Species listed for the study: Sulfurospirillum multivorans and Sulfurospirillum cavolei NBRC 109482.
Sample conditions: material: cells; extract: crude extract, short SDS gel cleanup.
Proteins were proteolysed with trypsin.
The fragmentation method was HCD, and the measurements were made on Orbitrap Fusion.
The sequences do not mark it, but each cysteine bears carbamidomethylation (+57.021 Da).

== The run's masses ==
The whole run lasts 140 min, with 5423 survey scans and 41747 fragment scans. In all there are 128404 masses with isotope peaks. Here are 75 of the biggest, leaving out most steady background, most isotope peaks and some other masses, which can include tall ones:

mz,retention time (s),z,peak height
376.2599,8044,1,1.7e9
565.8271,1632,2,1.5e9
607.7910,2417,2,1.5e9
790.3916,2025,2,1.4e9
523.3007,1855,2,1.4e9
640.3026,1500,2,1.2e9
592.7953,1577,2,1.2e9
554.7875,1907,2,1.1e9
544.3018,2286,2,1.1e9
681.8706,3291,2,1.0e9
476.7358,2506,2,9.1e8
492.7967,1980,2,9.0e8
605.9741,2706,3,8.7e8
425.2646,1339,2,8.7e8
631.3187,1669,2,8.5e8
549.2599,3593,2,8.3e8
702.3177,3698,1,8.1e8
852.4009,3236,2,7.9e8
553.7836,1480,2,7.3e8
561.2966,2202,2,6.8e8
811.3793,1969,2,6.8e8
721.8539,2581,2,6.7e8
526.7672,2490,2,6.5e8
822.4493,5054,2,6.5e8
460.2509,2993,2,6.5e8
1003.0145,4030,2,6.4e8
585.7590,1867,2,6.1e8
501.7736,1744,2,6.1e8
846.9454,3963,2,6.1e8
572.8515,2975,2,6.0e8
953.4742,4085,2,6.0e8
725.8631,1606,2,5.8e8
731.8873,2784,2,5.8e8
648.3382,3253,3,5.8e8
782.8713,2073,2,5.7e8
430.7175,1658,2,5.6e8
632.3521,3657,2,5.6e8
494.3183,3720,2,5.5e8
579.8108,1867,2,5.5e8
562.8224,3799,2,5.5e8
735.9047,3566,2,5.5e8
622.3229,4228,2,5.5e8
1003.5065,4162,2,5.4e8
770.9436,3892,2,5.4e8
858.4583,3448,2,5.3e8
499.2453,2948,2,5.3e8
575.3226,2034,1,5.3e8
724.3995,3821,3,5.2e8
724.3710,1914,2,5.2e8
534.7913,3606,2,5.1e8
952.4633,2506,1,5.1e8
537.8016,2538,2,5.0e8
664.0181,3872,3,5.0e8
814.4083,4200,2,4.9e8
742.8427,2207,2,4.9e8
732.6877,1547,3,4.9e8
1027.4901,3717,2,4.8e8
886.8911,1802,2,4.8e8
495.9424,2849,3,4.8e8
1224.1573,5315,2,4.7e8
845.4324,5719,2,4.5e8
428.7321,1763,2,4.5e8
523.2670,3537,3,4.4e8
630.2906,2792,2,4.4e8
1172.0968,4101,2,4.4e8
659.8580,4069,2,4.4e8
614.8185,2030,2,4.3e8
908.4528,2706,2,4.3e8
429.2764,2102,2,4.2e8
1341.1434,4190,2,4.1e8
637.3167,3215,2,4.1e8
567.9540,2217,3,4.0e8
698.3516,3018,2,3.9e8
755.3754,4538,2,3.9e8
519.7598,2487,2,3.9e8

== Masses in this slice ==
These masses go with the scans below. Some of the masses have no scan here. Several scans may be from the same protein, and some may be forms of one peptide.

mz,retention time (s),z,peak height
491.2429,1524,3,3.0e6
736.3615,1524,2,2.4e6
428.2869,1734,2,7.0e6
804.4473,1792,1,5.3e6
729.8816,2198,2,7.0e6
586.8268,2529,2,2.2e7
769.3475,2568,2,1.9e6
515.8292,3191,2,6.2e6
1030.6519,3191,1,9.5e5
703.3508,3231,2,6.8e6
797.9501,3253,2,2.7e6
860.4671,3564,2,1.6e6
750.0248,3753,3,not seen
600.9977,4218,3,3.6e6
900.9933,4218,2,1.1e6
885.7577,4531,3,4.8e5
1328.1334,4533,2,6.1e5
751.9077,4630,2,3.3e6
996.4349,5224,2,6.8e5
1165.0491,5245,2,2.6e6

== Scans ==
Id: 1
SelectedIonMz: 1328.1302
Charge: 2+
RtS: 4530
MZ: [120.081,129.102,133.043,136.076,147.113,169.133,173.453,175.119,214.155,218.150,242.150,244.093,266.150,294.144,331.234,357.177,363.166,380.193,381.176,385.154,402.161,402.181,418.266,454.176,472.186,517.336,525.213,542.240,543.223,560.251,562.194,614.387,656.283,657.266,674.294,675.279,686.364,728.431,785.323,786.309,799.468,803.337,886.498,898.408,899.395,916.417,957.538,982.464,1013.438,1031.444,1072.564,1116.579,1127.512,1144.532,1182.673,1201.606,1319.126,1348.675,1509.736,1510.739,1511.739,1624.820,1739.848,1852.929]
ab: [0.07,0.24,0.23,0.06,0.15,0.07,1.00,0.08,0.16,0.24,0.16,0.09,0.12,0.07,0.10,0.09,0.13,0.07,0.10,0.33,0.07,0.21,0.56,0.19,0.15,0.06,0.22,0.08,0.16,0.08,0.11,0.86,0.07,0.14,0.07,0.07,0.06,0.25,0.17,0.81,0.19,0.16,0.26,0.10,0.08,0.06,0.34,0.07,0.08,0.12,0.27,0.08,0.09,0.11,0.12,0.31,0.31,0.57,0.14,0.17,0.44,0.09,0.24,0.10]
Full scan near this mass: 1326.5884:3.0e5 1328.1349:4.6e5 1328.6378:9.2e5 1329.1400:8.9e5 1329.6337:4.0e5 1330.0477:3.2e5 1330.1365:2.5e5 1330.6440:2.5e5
Interpreted peaks: [(614.39, "y6"), (786.31, "b7-NH3"), (1348.68, "y13"), (418.27, "y4"), (1511.74, "y14"), (957.54, "y10"), (385.15, "b3-NH3"), (1319.13, "p-H2O++"), (1201.61, "y12"), (1072.56, "y11"), (886.50, "y9"), (728.43, "y7"), (1739.85, "y16"), (218.15, "y2"), (129.10, "y1-H2O"), (133.04, "C(cam) immonium"), (402.18, "b3"), (799.47, "y8"), (785.32, "b7-H2O"), (242.15, "b2"), (214.16, "a2"), (543.22, "b5-NH3"), (803.34, "b7"), (147.11, "y1"), (472.19, "b4-NH3"), (657.27, "b6-NH3"), (1031.44, "b9"), (1144.53, "b10"), (331.23, "y3"), (898.41, "b8-H2O"), (1852.93, "y17"), (1624.82, "y15"), (244.09, "int NE"), (1127.51, "b10-NH3"), (357.18, "int NEI"), (560.25, "b5"), (542.24, "b5-H2O"), (1013.44, "b9-H2O"), (899.40, "b8-NH3"), (674.29, "b6"), (402.16, "int SANE"), (120.08, "F immonium"), (656.28, "b6-H2O"), (916.42, "b8"), (136.08, "Y immonium"), (517.34, "y5")]
Interpretation: QLCSANEIDLYFEDASANPVSIAK
Probability correct: 99%

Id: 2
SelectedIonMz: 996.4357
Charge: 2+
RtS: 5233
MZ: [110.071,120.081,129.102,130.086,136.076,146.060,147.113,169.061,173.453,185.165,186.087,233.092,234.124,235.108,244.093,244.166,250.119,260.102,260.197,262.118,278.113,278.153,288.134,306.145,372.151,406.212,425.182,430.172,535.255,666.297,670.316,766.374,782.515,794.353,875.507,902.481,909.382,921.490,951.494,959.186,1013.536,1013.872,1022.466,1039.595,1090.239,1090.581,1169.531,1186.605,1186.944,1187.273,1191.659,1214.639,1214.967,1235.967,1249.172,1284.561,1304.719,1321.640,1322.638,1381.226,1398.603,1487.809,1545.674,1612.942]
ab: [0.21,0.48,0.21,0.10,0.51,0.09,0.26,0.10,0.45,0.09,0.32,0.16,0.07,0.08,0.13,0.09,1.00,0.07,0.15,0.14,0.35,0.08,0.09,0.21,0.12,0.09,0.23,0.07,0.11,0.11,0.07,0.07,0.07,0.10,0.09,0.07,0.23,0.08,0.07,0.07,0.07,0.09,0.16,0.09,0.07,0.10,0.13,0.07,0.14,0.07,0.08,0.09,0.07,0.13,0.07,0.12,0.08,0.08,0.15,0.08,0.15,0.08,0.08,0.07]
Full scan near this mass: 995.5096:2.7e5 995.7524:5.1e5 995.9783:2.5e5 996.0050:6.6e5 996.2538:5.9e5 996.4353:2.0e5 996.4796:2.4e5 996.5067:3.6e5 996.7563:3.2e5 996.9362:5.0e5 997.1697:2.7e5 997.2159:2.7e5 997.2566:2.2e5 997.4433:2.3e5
Interpreted peaks: [(120.08, "F immonium"), (186.09, "b2"), (147.11, "y1"), (909.38, "y7"), (129.10, "y1-H2O"), (1022.47, "y8"), (1398.60, "y11"), (1169.53, "y9"), (1284.56, "y10"), (535.26, "y4"), (666.30, "y5"), (169.06, "b2-NH3"), (130.09, "y1-NH3"), (794.35, "y6"), (406.21, "y3"), (1545.67, "y12"), (278.15, "y2"), (430.17, "b4-NH3")]
Interpretation: GQFNFNDFLDQMEQMK
Probability correct: 99%

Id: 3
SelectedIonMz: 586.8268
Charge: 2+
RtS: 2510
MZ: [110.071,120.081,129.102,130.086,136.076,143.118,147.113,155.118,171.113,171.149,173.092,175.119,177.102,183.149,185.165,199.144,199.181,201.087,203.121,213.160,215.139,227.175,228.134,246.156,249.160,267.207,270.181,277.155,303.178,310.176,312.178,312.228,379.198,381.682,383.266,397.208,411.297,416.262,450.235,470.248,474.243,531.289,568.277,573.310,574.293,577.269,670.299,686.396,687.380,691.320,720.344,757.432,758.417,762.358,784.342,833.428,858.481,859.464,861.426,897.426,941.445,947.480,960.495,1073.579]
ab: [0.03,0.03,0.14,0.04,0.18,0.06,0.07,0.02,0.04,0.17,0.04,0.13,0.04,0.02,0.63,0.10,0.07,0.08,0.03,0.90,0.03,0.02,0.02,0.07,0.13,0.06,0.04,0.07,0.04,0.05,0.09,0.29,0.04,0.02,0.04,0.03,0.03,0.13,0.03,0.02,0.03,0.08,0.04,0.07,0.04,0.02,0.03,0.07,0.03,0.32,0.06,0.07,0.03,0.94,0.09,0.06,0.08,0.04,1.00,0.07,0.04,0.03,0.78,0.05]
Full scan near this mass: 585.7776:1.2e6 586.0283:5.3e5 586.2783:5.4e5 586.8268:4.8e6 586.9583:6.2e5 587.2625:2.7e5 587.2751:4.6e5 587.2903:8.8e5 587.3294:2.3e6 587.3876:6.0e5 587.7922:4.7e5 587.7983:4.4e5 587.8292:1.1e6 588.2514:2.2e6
Interpreted peaks: [(861.43, "y7"), (762.36, "y6"), (213.16, "b2"), (960.50, "y8"), (185.17, "a2"), (691.32, "y5"), (312.23, "b3"), (171.15, "int VV-CO"), (175.12, "y1"), (416.26, "y3"), (199.14, "int VV"), (531.29, "y4"), (143.12, "int VA-CO"), (1073.58, "y9"), (383.27, "int LVVA"), (303.18, "y2"), (171.11, "int VA"), (270.18, "int VVA"), (411.30, "b4"), (381.68, "y6++")]
Interpretation: VLVVACDLQR
Probability correct: 99%
Likely interfering peptide: EALTAIVNNAR, charge 2, m/z 586.33; its peaks: b2 201.09, y2 246.16, y4 474.24, y5 573.31, y6 686.40, y7 757.43, y8 858.48

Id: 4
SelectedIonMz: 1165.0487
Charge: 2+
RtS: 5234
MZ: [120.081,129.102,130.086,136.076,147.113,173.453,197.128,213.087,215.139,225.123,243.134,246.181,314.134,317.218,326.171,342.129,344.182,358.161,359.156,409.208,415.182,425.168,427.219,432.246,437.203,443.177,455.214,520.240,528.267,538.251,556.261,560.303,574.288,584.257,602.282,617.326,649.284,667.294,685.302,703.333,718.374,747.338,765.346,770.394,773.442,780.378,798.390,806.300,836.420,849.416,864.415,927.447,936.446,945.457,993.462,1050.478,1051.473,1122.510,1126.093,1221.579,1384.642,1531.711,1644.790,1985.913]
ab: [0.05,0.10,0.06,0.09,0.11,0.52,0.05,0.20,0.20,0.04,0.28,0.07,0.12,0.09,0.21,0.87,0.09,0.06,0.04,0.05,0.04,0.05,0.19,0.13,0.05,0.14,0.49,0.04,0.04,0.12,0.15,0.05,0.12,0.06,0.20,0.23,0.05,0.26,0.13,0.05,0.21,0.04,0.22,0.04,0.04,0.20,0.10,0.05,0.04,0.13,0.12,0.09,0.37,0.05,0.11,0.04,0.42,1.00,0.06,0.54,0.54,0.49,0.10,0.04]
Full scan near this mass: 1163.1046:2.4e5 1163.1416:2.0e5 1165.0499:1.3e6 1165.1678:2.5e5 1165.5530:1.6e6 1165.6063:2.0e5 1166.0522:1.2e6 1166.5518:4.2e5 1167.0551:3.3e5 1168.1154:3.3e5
Interpreted peaks: [(1122.51, "y11"), (342.13, "int PDE"), (1384.64, "y13"), (1221.58, "y12"), (455.21, "int PDEI"), (1531.71, "y14"), (1051.47, "y10"), (936.45, "y9"), (243.13, "b2"), (667.29, "b6-H2O"), (617.33, "y6"), (765.35, "int PDEIFY"), (718.37, "y7"), (326.17, "b3-H2O"), (780.38, "b7-H2O"), (602.28, "y12-H2O++"), (213.09, "int PD"), (215.14, "a2"), (427.22, "int LTPD"), (556.26, "b5"), (443.18, "int TPDE"), (432.25, "y4"), (685.30, "b6"), (849.42, "y8"), (538.25, "b5-H2O"), (314.13, "int TPD"), (993.46, "y18++"), (147.11, "y1"), (798.39, "b7"), (1644.79, "y15"), (129.10, "y1-H2O"), (317.22, "y3"), (136.08, "Y immonium"), (927.45, "b8-H2O"), (344.18, "b3"), (246.18, "y2"), (130.09, "y1-NH3"), (358.16, "int DEI"), (945.46, "b8"), (120.08, "F immonium"), (560.30, "y5"), (225.12, "b2-H2O"), (528.27, "a5"), (1985.91, "y18"), (770.39, "a7")]
Interpretation: ELTPDEIFYVADSMTGQDAVK
Probability correct: 99%

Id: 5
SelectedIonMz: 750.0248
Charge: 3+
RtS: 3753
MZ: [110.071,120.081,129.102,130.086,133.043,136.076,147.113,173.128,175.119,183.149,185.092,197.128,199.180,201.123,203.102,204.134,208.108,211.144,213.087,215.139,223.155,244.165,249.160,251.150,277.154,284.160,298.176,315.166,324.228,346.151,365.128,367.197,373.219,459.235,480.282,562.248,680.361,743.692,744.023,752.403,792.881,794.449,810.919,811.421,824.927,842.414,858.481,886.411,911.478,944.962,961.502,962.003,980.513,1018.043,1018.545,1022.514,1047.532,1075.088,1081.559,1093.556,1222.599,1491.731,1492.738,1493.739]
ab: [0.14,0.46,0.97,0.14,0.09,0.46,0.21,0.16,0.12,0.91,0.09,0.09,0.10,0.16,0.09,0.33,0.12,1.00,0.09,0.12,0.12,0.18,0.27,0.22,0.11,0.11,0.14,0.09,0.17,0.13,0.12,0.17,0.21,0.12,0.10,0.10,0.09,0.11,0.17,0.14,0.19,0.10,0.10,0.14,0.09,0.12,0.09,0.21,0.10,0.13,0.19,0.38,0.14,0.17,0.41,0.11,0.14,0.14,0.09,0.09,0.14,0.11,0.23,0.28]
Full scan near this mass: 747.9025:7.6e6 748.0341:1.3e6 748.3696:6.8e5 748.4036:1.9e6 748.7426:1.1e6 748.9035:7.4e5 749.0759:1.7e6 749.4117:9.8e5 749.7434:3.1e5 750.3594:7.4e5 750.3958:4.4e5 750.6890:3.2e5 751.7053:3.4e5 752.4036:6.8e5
Interpreted peaks: [(129.10, "y1-H2O"), (120.08, "F immonium"), (147.11, "y1"), (792.88, "y13++"), (744.02, "p-H2O+++"), (173.13, "a2"), (201.12, "b2"), (130.09, "y1-NH3"), (1047.53, "y9"), (842.41, "y14++"), (315.17, "y5-H2O++"), (133.04, "C(cam) immonium"), (203.10, "y3++")]
Interpretation: LSCGFVFNFETGELKNEEK
Probability correct: 90%

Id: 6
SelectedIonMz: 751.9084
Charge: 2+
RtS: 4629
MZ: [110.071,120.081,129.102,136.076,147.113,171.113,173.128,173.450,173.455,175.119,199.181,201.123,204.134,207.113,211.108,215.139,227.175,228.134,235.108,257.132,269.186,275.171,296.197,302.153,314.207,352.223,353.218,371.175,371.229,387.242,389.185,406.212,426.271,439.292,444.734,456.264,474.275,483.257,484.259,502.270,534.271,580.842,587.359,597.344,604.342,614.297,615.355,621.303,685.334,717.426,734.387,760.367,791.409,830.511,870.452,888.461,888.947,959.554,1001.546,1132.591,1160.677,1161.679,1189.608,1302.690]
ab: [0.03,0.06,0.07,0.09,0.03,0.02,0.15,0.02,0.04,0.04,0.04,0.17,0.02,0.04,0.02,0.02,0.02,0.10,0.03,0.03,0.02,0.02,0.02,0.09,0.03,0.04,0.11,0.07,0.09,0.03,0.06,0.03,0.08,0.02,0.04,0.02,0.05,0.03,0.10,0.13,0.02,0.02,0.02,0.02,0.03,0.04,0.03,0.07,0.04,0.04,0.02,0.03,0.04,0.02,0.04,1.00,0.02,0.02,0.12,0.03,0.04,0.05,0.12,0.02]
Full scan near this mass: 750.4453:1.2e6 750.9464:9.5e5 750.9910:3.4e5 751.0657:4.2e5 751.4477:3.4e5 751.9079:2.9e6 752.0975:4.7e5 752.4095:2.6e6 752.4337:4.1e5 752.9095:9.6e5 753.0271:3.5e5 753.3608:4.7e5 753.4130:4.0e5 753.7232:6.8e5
Interpreted peaks: [(888.46, "y9"), (201.12, "b2"), (173.13, "a2"), (502.27, "b5"), (1189.61, "y12"), (1001.55, "y10"), (353.22, "b4-H2O"), (484.26, "b5-H2O"), (302.15, "int IGM"), (371.23, "b4"), (129.10, "y1-H2O"), (621.30, "y6"), (389.19, "y4-NH3"), (474.28, "a5"), (444.73, "y9++"), (791.41, "y8"), (870.45, "y9-H2O"), (614.30, "int PGLSQM"), (199.18, "int LI-CO"), (147.11, "y1"), (483.26, "int PGLSQ"), (314.21, "b3"), (406.21, "y4"), (1132.59, "y11"), (615.36, "b6"), (1302.69, "y13"), (734.39, "y7"), (296.20, "b3-H2O"), (597.34, "b6-H2O"), (171.11, "int IG"), (534.27, "y5"), (227.18, "int LI"), (275.17, "y3"), (204.13, "y2"), (587.36, "a6")]
Interpretation: SLIGMIPGLSQMAGK
Probability correct: 99%

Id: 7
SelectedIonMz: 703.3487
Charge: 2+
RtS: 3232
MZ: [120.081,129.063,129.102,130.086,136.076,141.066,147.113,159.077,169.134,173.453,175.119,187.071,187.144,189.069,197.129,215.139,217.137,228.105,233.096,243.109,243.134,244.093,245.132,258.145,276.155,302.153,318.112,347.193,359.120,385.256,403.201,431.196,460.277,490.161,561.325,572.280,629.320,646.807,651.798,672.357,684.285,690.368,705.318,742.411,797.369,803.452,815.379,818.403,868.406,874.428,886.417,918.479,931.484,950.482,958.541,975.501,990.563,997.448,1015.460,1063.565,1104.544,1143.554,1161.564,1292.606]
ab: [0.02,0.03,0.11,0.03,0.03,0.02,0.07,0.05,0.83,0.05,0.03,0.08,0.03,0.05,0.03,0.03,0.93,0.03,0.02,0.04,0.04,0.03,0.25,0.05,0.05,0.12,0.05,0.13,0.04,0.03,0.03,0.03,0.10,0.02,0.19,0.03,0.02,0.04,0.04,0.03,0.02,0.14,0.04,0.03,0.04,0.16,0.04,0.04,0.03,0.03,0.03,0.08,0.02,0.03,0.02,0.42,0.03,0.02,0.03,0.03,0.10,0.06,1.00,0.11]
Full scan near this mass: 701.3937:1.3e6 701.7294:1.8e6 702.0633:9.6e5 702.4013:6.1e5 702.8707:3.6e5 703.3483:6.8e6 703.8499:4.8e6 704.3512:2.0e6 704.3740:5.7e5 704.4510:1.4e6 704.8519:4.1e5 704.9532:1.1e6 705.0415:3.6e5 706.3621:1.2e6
Interpreted peaks: [(1161.56, "y11"), (217.14, "a2"), (975.50, "y9"), (245.13, "b2"), (561.33, "y5"), (803.45, "y7"), (690.37, "y6"), (347.19, "y3"), (302.15, "b3"), (1292.61, "y12"), (129.10, "y1-H2O"), (1104.54, "y10"), (460.28, "y4"), (918.48, "y8"), (187.07, "int GE"), (147.11, "y1"), (1143.55, "y11-H2O"), (189.07, "int MG"), (258.15, "y2-H2O"), (276.16, "y2"), (159.08, "int GE-CO"), (318.11, "int MGE"), (646.81, "y12++"), (243.13, "int LE"), (359.12, "int GEGD"), (403.20, "a4"), (130.09, "y1-NH3"), (244.09, "int GEG"), (215.14, "int TL"), (197.13, "int TL-H2O"), (572.28, "y11-H2O++"), (672.36, "y6-H2O"), (187.14, "int TL-CO"), (431.20, "b4")]
Interpretation: LMGEGDLETLAEK
Probability correct: 99%

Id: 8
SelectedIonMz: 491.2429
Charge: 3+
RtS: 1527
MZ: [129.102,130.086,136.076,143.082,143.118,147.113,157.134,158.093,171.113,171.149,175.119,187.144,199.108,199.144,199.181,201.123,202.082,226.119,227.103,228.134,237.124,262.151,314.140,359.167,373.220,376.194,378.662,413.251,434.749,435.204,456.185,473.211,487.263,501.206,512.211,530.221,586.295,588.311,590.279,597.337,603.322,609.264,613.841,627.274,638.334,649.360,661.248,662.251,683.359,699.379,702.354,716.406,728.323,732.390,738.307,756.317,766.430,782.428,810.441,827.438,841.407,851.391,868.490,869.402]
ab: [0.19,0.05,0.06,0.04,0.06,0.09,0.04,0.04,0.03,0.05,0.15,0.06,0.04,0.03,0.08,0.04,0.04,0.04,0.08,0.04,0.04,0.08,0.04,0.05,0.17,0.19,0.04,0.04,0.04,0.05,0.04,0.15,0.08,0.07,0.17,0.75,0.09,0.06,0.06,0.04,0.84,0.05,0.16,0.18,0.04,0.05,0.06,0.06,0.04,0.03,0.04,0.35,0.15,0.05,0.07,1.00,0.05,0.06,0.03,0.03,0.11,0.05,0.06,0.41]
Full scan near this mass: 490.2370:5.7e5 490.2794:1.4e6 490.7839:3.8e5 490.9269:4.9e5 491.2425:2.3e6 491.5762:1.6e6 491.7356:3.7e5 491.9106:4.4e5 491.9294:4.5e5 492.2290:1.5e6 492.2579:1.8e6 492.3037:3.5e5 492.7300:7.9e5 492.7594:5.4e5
Interpreted peaks: [(756.32, "b6"), (603.32, "y5"), (530.22, "b4"), (869.40, "b7"), (716.41, "y6"), (376.19, "y3"), (627.27, "b5"), (512.21, "b4-H2O"), (728.32, "a6"), (473.21, "y4-NH3"), (175.12, "y1"), (841.41, "a7"), (586.30, "y5-NH3"), (227.10, "int PE"), (262.15, "y2"), (738.31, "b6-H2O"), (359.17, "y3-NH3"), (435.20, "b7++"), (851.39, "b7-H2O"), (609.26, "b5-H2O"), (228.13, "int LN"), (202.08, "int NS"), (378.66, "b6++"), (314.14, "b5++"), (158.09, "y1-NH3"), (199.11, "int PE-CO"), (699.38, "y6-NH3"), (827.44, "y7-H2O")]
Interpretation: EREDPELLNNSR
Probability correct: 99%

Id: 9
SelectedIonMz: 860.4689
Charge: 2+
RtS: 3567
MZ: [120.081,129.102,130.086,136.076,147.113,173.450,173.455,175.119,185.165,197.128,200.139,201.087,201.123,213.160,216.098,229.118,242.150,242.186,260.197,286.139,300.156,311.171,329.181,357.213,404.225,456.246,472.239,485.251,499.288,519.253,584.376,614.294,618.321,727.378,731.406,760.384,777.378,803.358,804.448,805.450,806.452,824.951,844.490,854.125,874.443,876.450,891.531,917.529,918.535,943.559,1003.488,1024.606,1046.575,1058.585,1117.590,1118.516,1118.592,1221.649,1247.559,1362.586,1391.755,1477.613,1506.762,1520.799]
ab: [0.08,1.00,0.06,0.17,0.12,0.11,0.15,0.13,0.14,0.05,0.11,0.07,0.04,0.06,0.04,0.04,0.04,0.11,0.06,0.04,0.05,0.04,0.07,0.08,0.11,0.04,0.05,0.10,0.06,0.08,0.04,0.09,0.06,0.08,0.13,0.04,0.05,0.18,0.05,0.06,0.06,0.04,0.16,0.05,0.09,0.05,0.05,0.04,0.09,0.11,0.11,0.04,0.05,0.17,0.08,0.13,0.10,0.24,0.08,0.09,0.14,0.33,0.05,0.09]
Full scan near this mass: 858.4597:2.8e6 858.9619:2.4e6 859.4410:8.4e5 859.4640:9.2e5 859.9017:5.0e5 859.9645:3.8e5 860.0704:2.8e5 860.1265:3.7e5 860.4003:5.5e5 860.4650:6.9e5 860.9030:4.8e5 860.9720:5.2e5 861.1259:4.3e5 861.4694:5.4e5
Interpreted peaks: [(1221.65, "y11"), (136.08, "Y immonium"), (1058.59, "y10"), (844.49, "y8"), (1391.76, "y13"), (731.41, "y7"), (175.12, "y1"), (404.23, "y4"), (943.56, "y9"), (200.14, "b2"), (1520.80, "y14"), (519.25, "y5"), (329.18, "b3"), (499.29, "b5"), (618.32, "y6"), (876.45, "b8"), (300.16, "int EGL"), (777.38, "b7"), (824.95, "y15++"), (311.17, "b3-H2O")]
Interpretation: AKEGLYDVILVDTAGR
Probability correct: 99%

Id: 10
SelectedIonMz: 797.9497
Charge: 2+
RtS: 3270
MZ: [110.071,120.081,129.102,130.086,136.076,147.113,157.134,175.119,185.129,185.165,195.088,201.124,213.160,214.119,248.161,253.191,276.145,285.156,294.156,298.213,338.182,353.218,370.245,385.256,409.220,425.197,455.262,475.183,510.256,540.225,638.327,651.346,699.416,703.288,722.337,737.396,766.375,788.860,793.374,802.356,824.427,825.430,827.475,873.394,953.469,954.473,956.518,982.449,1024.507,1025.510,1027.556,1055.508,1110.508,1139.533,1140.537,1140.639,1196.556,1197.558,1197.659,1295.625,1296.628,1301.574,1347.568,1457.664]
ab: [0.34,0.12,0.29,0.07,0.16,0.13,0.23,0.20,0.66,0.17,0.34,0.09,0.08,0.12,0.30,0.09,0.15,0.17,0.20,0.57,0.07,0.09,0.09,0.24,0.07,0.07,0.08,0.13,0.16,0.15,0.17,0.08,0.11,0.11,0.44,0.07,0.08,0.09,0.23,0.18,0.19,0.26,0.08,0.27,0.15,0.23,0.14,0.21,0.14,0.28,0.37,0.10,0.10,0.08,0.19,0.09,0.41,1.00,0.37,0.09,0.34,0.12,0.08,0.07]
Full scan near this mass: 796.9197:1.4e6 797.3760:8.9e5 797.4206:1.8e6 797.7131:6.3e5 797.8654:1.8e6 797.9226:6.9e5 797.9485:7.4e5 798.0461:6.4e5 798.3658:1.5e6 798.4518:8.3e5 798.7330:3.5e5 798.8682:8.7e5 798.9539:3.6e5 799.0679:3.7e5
Interpreted peaks: [(1197.66, "y11"), (1027.56, "y9"), (385.26, "y3"), (175.12, "y1"), (285.16, "b4"), (956.52, "y8"), (214.12, "b3"), (699.42, "y6"), (1140.64, "y10"), (455.26, "b6"), (827.48, "y7")]
Interpretation: GGVALGIAEQTNVPLR
Probability correct: 99%
Likely interfering peptide: HGVMDYVAPDFDTK, charge 2, m/z 797.87; its peaks: y1 147.11, b2 195.09, y2 248.16, b3 294.16, b4 425.20, y4 510.26, b5 540.23, b6 703.29, y6 722.34, y7 793.37, b7 802.36, b8 873.39, y9 1055.51, y11 1301.57, b12 1347.57, y13 1457.66

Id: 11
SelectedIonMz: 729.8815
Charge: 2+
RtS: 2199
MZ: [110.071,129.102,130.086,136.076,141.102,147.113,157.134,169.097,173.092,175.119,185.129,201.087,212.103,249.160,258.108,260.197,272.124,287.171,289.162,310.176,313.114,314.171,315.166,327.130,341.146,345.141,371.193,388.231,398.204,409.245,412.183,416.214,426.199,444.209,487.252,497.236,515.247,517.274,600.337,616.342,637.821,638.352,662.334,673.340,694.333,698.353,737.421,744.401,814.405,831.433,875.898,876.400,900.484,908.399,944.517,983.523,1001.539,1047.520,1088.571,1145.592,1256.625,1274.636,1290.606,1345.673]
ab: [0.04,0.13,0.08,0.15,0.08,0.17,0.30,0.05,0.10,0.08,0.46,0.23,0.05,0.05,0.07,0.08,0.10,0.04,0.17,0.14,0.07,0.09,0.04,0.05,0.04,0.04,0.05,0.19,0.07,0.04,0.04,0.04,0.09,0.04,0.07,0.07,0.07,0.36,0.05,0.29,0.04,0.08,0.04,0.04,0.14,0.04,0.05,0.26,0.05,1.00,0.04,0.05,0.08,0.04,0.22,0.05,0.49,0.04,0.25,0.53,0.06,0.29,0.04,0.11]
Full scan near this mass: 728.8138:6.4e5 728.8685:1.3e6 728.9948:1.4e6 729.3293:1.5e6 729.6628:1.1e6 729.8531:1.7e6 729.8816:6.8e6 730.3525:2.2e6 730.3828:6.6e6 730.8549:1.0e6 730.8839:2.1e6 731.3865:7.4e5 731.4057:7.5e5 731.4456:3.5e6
Interpreted peaks: [(831.43, "y7"), (1145.59, "y11"), (1001.54, "y9"), (185.13, "b2"), (517.27, "y4"), (157.13, "a2"), (1274.64, "y12"), (616.34, "y5"), (744.40, "y6"), (1088.57, "y10"), (201.09, "int AE"), (944.52, "y8"), (388.23, "y3"), (289.16, "y2"), (1345.67, "y13"), (173.09, "int AE-CO"), (314.17, "b3"), (175.12, "y1"), (258.11, "int AEG"), (497.24, "b6-H2O"), (515.25, "b6"), (487.25, "a6"), (1256.63, "y12-H2O"), (371.19, "b4"), (983.52, "y9-H2O"), (814.41, "y7-NH3"), (315.17, "int SQV"), (444.21, "int SQVE"), (637.82, "y12++"), (673.34, "y13++"), (345.14, "int AEGS")]
Interpretation: IAEGSGLSQVEVNR
Probability correct: 99%
Likely interfering peptide: APNEM(+15.99)YVTQVYK, charge 2, m/z 729.85; its peaks: y1 147.11, b2 169.10, y2 310.18, y3 409.25, b4 412.18, y5 638.35, y6 737.42, y7 900.48, y8 1047.52, y10 1290.61

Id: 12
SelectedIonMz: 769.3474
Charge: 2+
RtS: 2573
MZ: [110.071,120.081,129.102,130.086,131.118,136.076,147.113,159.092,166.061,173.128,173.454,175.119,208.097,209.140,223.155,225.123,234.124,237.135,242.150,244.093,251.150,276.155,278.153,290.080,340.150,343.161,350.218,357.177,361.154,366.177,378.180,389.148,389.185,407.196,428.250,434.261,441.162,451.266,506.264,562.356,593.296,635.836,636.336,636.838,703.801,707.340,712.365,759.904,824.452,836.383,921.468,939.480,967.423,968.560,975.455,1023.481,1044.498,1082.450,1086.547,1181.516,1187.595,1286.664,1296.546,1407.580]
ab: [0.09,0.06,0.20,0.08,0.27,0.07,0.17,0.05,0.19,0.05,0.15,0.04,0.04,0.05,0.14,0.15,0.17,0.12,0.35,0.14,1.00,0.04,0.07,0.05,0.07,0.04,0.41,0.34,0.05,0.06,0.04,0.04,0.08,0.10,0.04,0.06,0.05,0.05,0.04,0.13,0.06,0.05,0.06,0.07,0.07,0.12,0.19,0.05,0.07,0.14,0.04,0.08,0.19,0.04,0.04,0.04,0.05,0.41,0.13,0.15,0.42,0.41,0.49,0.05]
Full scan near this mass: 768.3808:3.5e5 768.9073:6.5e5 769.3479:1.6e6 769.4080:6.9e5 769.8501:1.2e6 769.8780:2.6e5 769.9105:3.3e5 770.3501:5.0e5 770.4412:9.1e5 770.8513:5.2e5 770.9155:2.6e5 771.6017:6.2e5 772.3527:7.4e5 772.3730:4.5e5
Interpreted peaks: [(1296.55, "y11"), (1082.45, "y9"), (242.15, "b2"), (357.18, "b3"), (129.10, "y1-H2O"), (967.42, "y8"), (147.11, "y1"), (225.12, "b2-NH3"), (1181.52, "y10"), (836.38, "y7"), (707.34, "y6"), (407.20, "y3"), (130.09, "y1-NH3"), (389.19, "y3-H2O"), (278.15, "y2"), (340.15, "b3-NH3"), (703.80, "y12-H2O++"), (593.30, "y5"), (1407.58, "y12-NH3"), (506.26, "y4"), (343.16, "int QDV")]
Interpretation: LQDVDMENSVEMK
Probability correct: 99%
Likely interfering peptide: LHVTFDFDKSTVK, charge 2, m/z 768.91; its peaks: b2 251.15, b3 350.22, y4 434.26, b4 451.27, y5 562.36, y7 824.45, y8 939.48, b8 975.46, y9 1086.55, y10 1187.60, y11 1286.66

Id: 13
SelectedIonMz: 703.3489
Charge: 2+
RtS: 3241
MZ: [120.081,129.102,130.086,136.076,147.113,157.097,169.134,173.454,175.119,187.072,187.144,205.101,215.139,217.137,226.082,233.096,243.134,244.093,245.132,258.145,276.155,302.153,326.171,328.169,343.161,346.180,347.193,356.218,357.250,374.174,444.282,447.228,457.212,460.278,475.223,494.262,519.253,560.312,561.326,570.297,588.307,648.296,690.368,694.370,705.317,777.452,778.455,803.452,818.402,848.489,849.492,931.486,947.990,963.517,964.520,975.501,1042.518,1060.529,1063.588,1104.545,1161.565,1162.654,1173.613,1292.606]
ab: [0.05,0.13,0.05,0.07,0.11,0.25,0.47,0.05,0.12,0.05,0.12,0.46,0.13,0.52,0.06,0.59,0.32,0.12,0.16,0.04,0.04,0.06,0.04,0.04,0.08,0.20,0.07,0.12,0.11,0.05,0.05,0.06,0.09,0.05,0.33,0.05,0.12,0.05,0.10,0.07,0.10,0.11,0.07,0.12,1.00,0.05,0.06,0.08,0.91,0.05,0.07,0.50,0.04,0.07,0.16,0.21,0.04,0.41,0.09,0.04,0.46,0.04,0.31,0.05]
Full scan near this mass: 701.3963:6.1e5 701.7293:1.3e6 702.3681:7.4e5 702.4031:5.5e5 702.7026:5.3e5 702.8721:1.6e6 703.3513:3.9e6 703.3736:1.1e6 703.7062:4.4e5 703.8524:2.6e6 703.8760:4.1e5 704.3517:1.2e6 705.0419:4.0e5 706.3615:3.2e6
The same precursor as scan 7 and at about the same time. Recurring here: that scan's y4, y5, y6, y7, y9, y10, y11 and y12.
Interpreted peaks: [(217.14, "a2"), (1161.57, "y11"), (975.50, "y9"), (245.13, "b2"), (129.10, "y1-H2O"), (147.11, "y1"), (561.33, "y5"), (803.45, "y7"), (690.37, "y6"), (347.19, "y3"), (302.15, "b3"), (460.28, "y4"), (1292.61, "y12"), (130.09, "y1-NH3"), (1104.55, "y10"), (258.15, "y2-H2O"), (276.16, "y2")]
Interpretation: LMGEGDLETLAEK
Probability correct: 99%
Likely interfering peptide: TMLEIIGENTER, charge 2, m/z 703.35; its peaks: y1 175.12, b2 233.10, b3 346.18, b4 475.22, y4 519.25, b5 588.31, y5 648.30, y6 705.32, y7 818.40, y8 931.49, y9 1060.53, y10 1173.61

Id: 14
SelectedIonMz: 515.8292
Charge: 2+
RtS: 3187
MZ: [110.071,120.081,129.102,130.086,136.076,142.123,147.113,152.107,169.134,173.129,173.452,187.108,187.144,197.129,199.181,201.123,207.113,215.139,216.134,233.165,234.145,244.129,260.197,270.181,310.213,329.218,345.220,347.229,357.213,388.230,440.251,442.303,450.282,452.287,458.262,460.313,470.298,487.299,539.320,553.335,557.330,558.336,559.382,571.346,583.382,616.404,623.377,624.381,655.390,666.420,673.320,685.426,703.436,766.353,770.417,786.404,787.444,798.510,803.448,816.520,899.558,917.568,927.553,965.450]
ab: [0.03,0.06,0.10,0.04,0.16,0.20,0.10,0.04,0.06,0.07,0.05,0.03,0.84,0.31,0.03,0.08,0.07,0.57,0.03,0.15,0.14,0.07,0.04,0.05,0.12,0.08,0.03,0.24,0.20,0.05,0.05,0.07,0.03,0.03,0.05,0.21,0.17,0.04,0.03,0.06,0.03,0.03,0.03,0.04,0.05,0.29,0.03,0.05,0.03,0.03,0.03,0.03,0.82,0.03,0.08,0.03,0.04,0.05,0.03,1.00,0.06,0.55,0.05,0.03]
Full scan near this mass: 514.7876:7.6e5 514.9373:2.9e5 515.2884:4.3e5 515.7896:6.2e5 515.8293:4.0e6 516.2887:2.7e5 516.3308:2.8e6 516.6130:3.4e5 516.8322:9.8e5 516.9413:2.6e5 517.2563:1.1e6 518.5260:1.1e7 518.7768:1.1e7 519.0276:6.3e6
Interpreted peaks: [(816.52, "y8"), (187.14, "a2"), (703.44, "y7"), (215.14, "b2"), (917.57, "y9"), (197.13, "b2-H2O"), (616.40, "y6"), (347.23, "y3"), (460.31, "y4"), (357.21, "int LSGV"), (234.15, "y2"), (310.21, "b3-H2O"), (129.10, "y1-H2O"), (147.11, "y1"), (201.12, "int LS"), (329.22, "y3-H2O"), (442.30, "y4-H2O"), (173.13, "int LS-CO"), (244.13, "int SGV"), (899.56, "y9-H2O"), (553.34, "b6-H2O"), (798.51, "y8-H2O"), (270.18, "int GVI"), (130.09, "y1-NH3"), (571.35, "b6"), (685.43, "y7-H2O"), (450.28, "y9-H2O++"), (559.38, "y5"), (216.13, "y2-H2O"), (666.42, "b7-H2O")]
Interpretation: ITLSGVILSK
Probability correct: 99%

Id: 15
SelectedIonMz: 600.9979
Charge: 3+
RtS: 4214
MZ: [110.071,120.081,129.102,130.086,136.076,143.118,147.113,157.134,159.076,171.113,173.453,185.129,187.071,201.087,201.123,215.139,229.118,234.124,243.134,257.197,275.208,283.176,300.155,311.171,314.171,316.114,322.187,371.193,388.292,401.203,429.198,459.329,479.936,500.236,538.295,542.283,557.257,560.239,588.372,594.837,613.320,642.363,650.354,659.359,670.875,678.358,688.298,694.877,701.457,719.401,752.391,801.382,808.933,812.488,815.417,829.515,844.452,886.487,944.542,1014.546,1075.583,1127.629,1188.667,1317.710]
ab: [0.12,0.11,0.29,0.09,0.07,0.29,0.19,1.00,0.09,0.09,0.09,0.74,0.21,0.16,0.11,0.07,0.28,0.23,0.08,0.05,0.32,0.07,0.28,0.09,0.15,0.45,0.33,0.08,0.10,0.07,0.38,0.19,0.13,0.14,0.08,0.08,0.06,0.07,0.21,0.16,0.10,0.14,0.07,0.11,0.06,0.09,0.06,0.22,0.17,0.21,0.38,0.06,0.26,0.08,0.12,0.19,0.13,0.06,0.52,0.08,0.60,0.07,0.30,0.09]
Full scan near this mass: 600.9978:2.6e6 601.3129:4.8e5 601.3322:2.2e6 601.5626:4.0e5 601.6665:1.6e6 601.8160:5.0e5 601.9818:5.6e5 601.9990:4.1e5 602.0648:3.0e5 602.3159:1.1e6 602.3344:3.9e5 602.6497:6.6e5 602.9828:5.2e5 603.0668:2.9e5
Interpreted peaks: [(157.13, "a2"), (185.13, "b2"), (1075.58, "y9"), (944.54, "y8"), (316.11, "int DAE"), (429.20, "int IDAE"), (752.39, "y13++"), (275.21, "y2"), (1188.67, "y10"), (129.10, "y1-H2O"), (300.16, "int AID"), (229.12, "int ID"), (808.93, "y14++"), (694.88, "y12++"), (187.07, "int DA"), (588.37, "y5"), (147.11, "y1"), (459.33, "y4"), (829.52, "y7"), (701.46, "y6"), (594.84, "y10++"), (201.09, "int AE"), (314.17, "int AEL"), (844.45, "y15++"), (201.12, "int ID-CO"), (659.36, "y11++"), (388.29, "y3"), (613.32, "b6"), (130.09, "y1-NH3"), (159.08, "int DA-CO"), (1317.71, "y11"), (371.19, "int QLE"), (538.30, "y9++"), (243.13, "int EL"), (812.49, "y7-NH3"), (650.35, "y11-H2O++"), (215.14, "int EL-CO"), (257.20, "y2-H2O")]
Interpretation: LAIDAELMDQLEAIKK
Probability correct: 99%

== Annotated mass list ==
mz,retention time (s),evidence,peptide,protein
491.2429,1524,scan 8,EREDPELLNNSR,ffh
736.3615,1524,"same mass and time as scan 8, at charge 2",EREDPELLNNSR,ffh
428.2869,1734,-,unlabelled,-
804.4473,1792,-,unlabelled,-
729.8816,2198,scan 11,IAEGSGLSQVEVNR,ffh
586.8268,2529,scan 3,VLVVACDLQR,ffh
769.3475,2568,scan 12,LQDVDMENSVEMK,ffh
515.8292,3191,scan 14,ITLSGVILSK,ffh
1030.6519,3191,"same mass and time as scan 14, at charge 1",ITLSGVILSK,ffh
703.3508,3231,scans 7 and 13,LMGEGDLETLAEK,ffh
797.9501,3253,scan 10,GGVALGIAEQTNVPLR,ffh
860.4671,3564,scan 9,AKEGLYDVILVDTAGR,ffh
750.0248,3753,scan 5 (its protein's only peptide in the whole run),LSCGFVFNFETGELKNEEK,Two-component regulator (A0AA86AJ54) (rests on one peptide)
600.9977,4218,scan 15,LAIDAELMDQLEAIKK,ffh
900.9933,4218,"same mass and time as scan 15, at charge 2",LAIDAELMDQLEAIKK,ffh
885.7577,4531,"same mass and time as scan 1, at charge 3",QLCSANEIDLYFEDASANPVSIAK,ffh
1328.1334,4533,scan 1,QLCSANEIDLYFEDASANPVSIAK,ffh
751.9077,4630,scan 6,SLIGMIPGLSQMAGK,ffh
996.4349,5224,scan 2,GQFNFNDFLDQMEQMK,ffh
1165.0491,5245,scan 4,ELTPDEIFYVADSMTGQDAVK,ffh

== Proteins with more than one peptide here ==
- Scans 1, 2, 3, 4, 6, 7, 8, 9, 10, 11, 12, 13, 14 and 15: 13 peptides of signal-recognition-particle GTPase (ffh, A0AA86ANA8). These scans cover residues 125-134, 143-166, 172-224, 233-242, 249-264, 287-299, 319-334, 341-368, 381-392 and 396-409 of its 446 residues.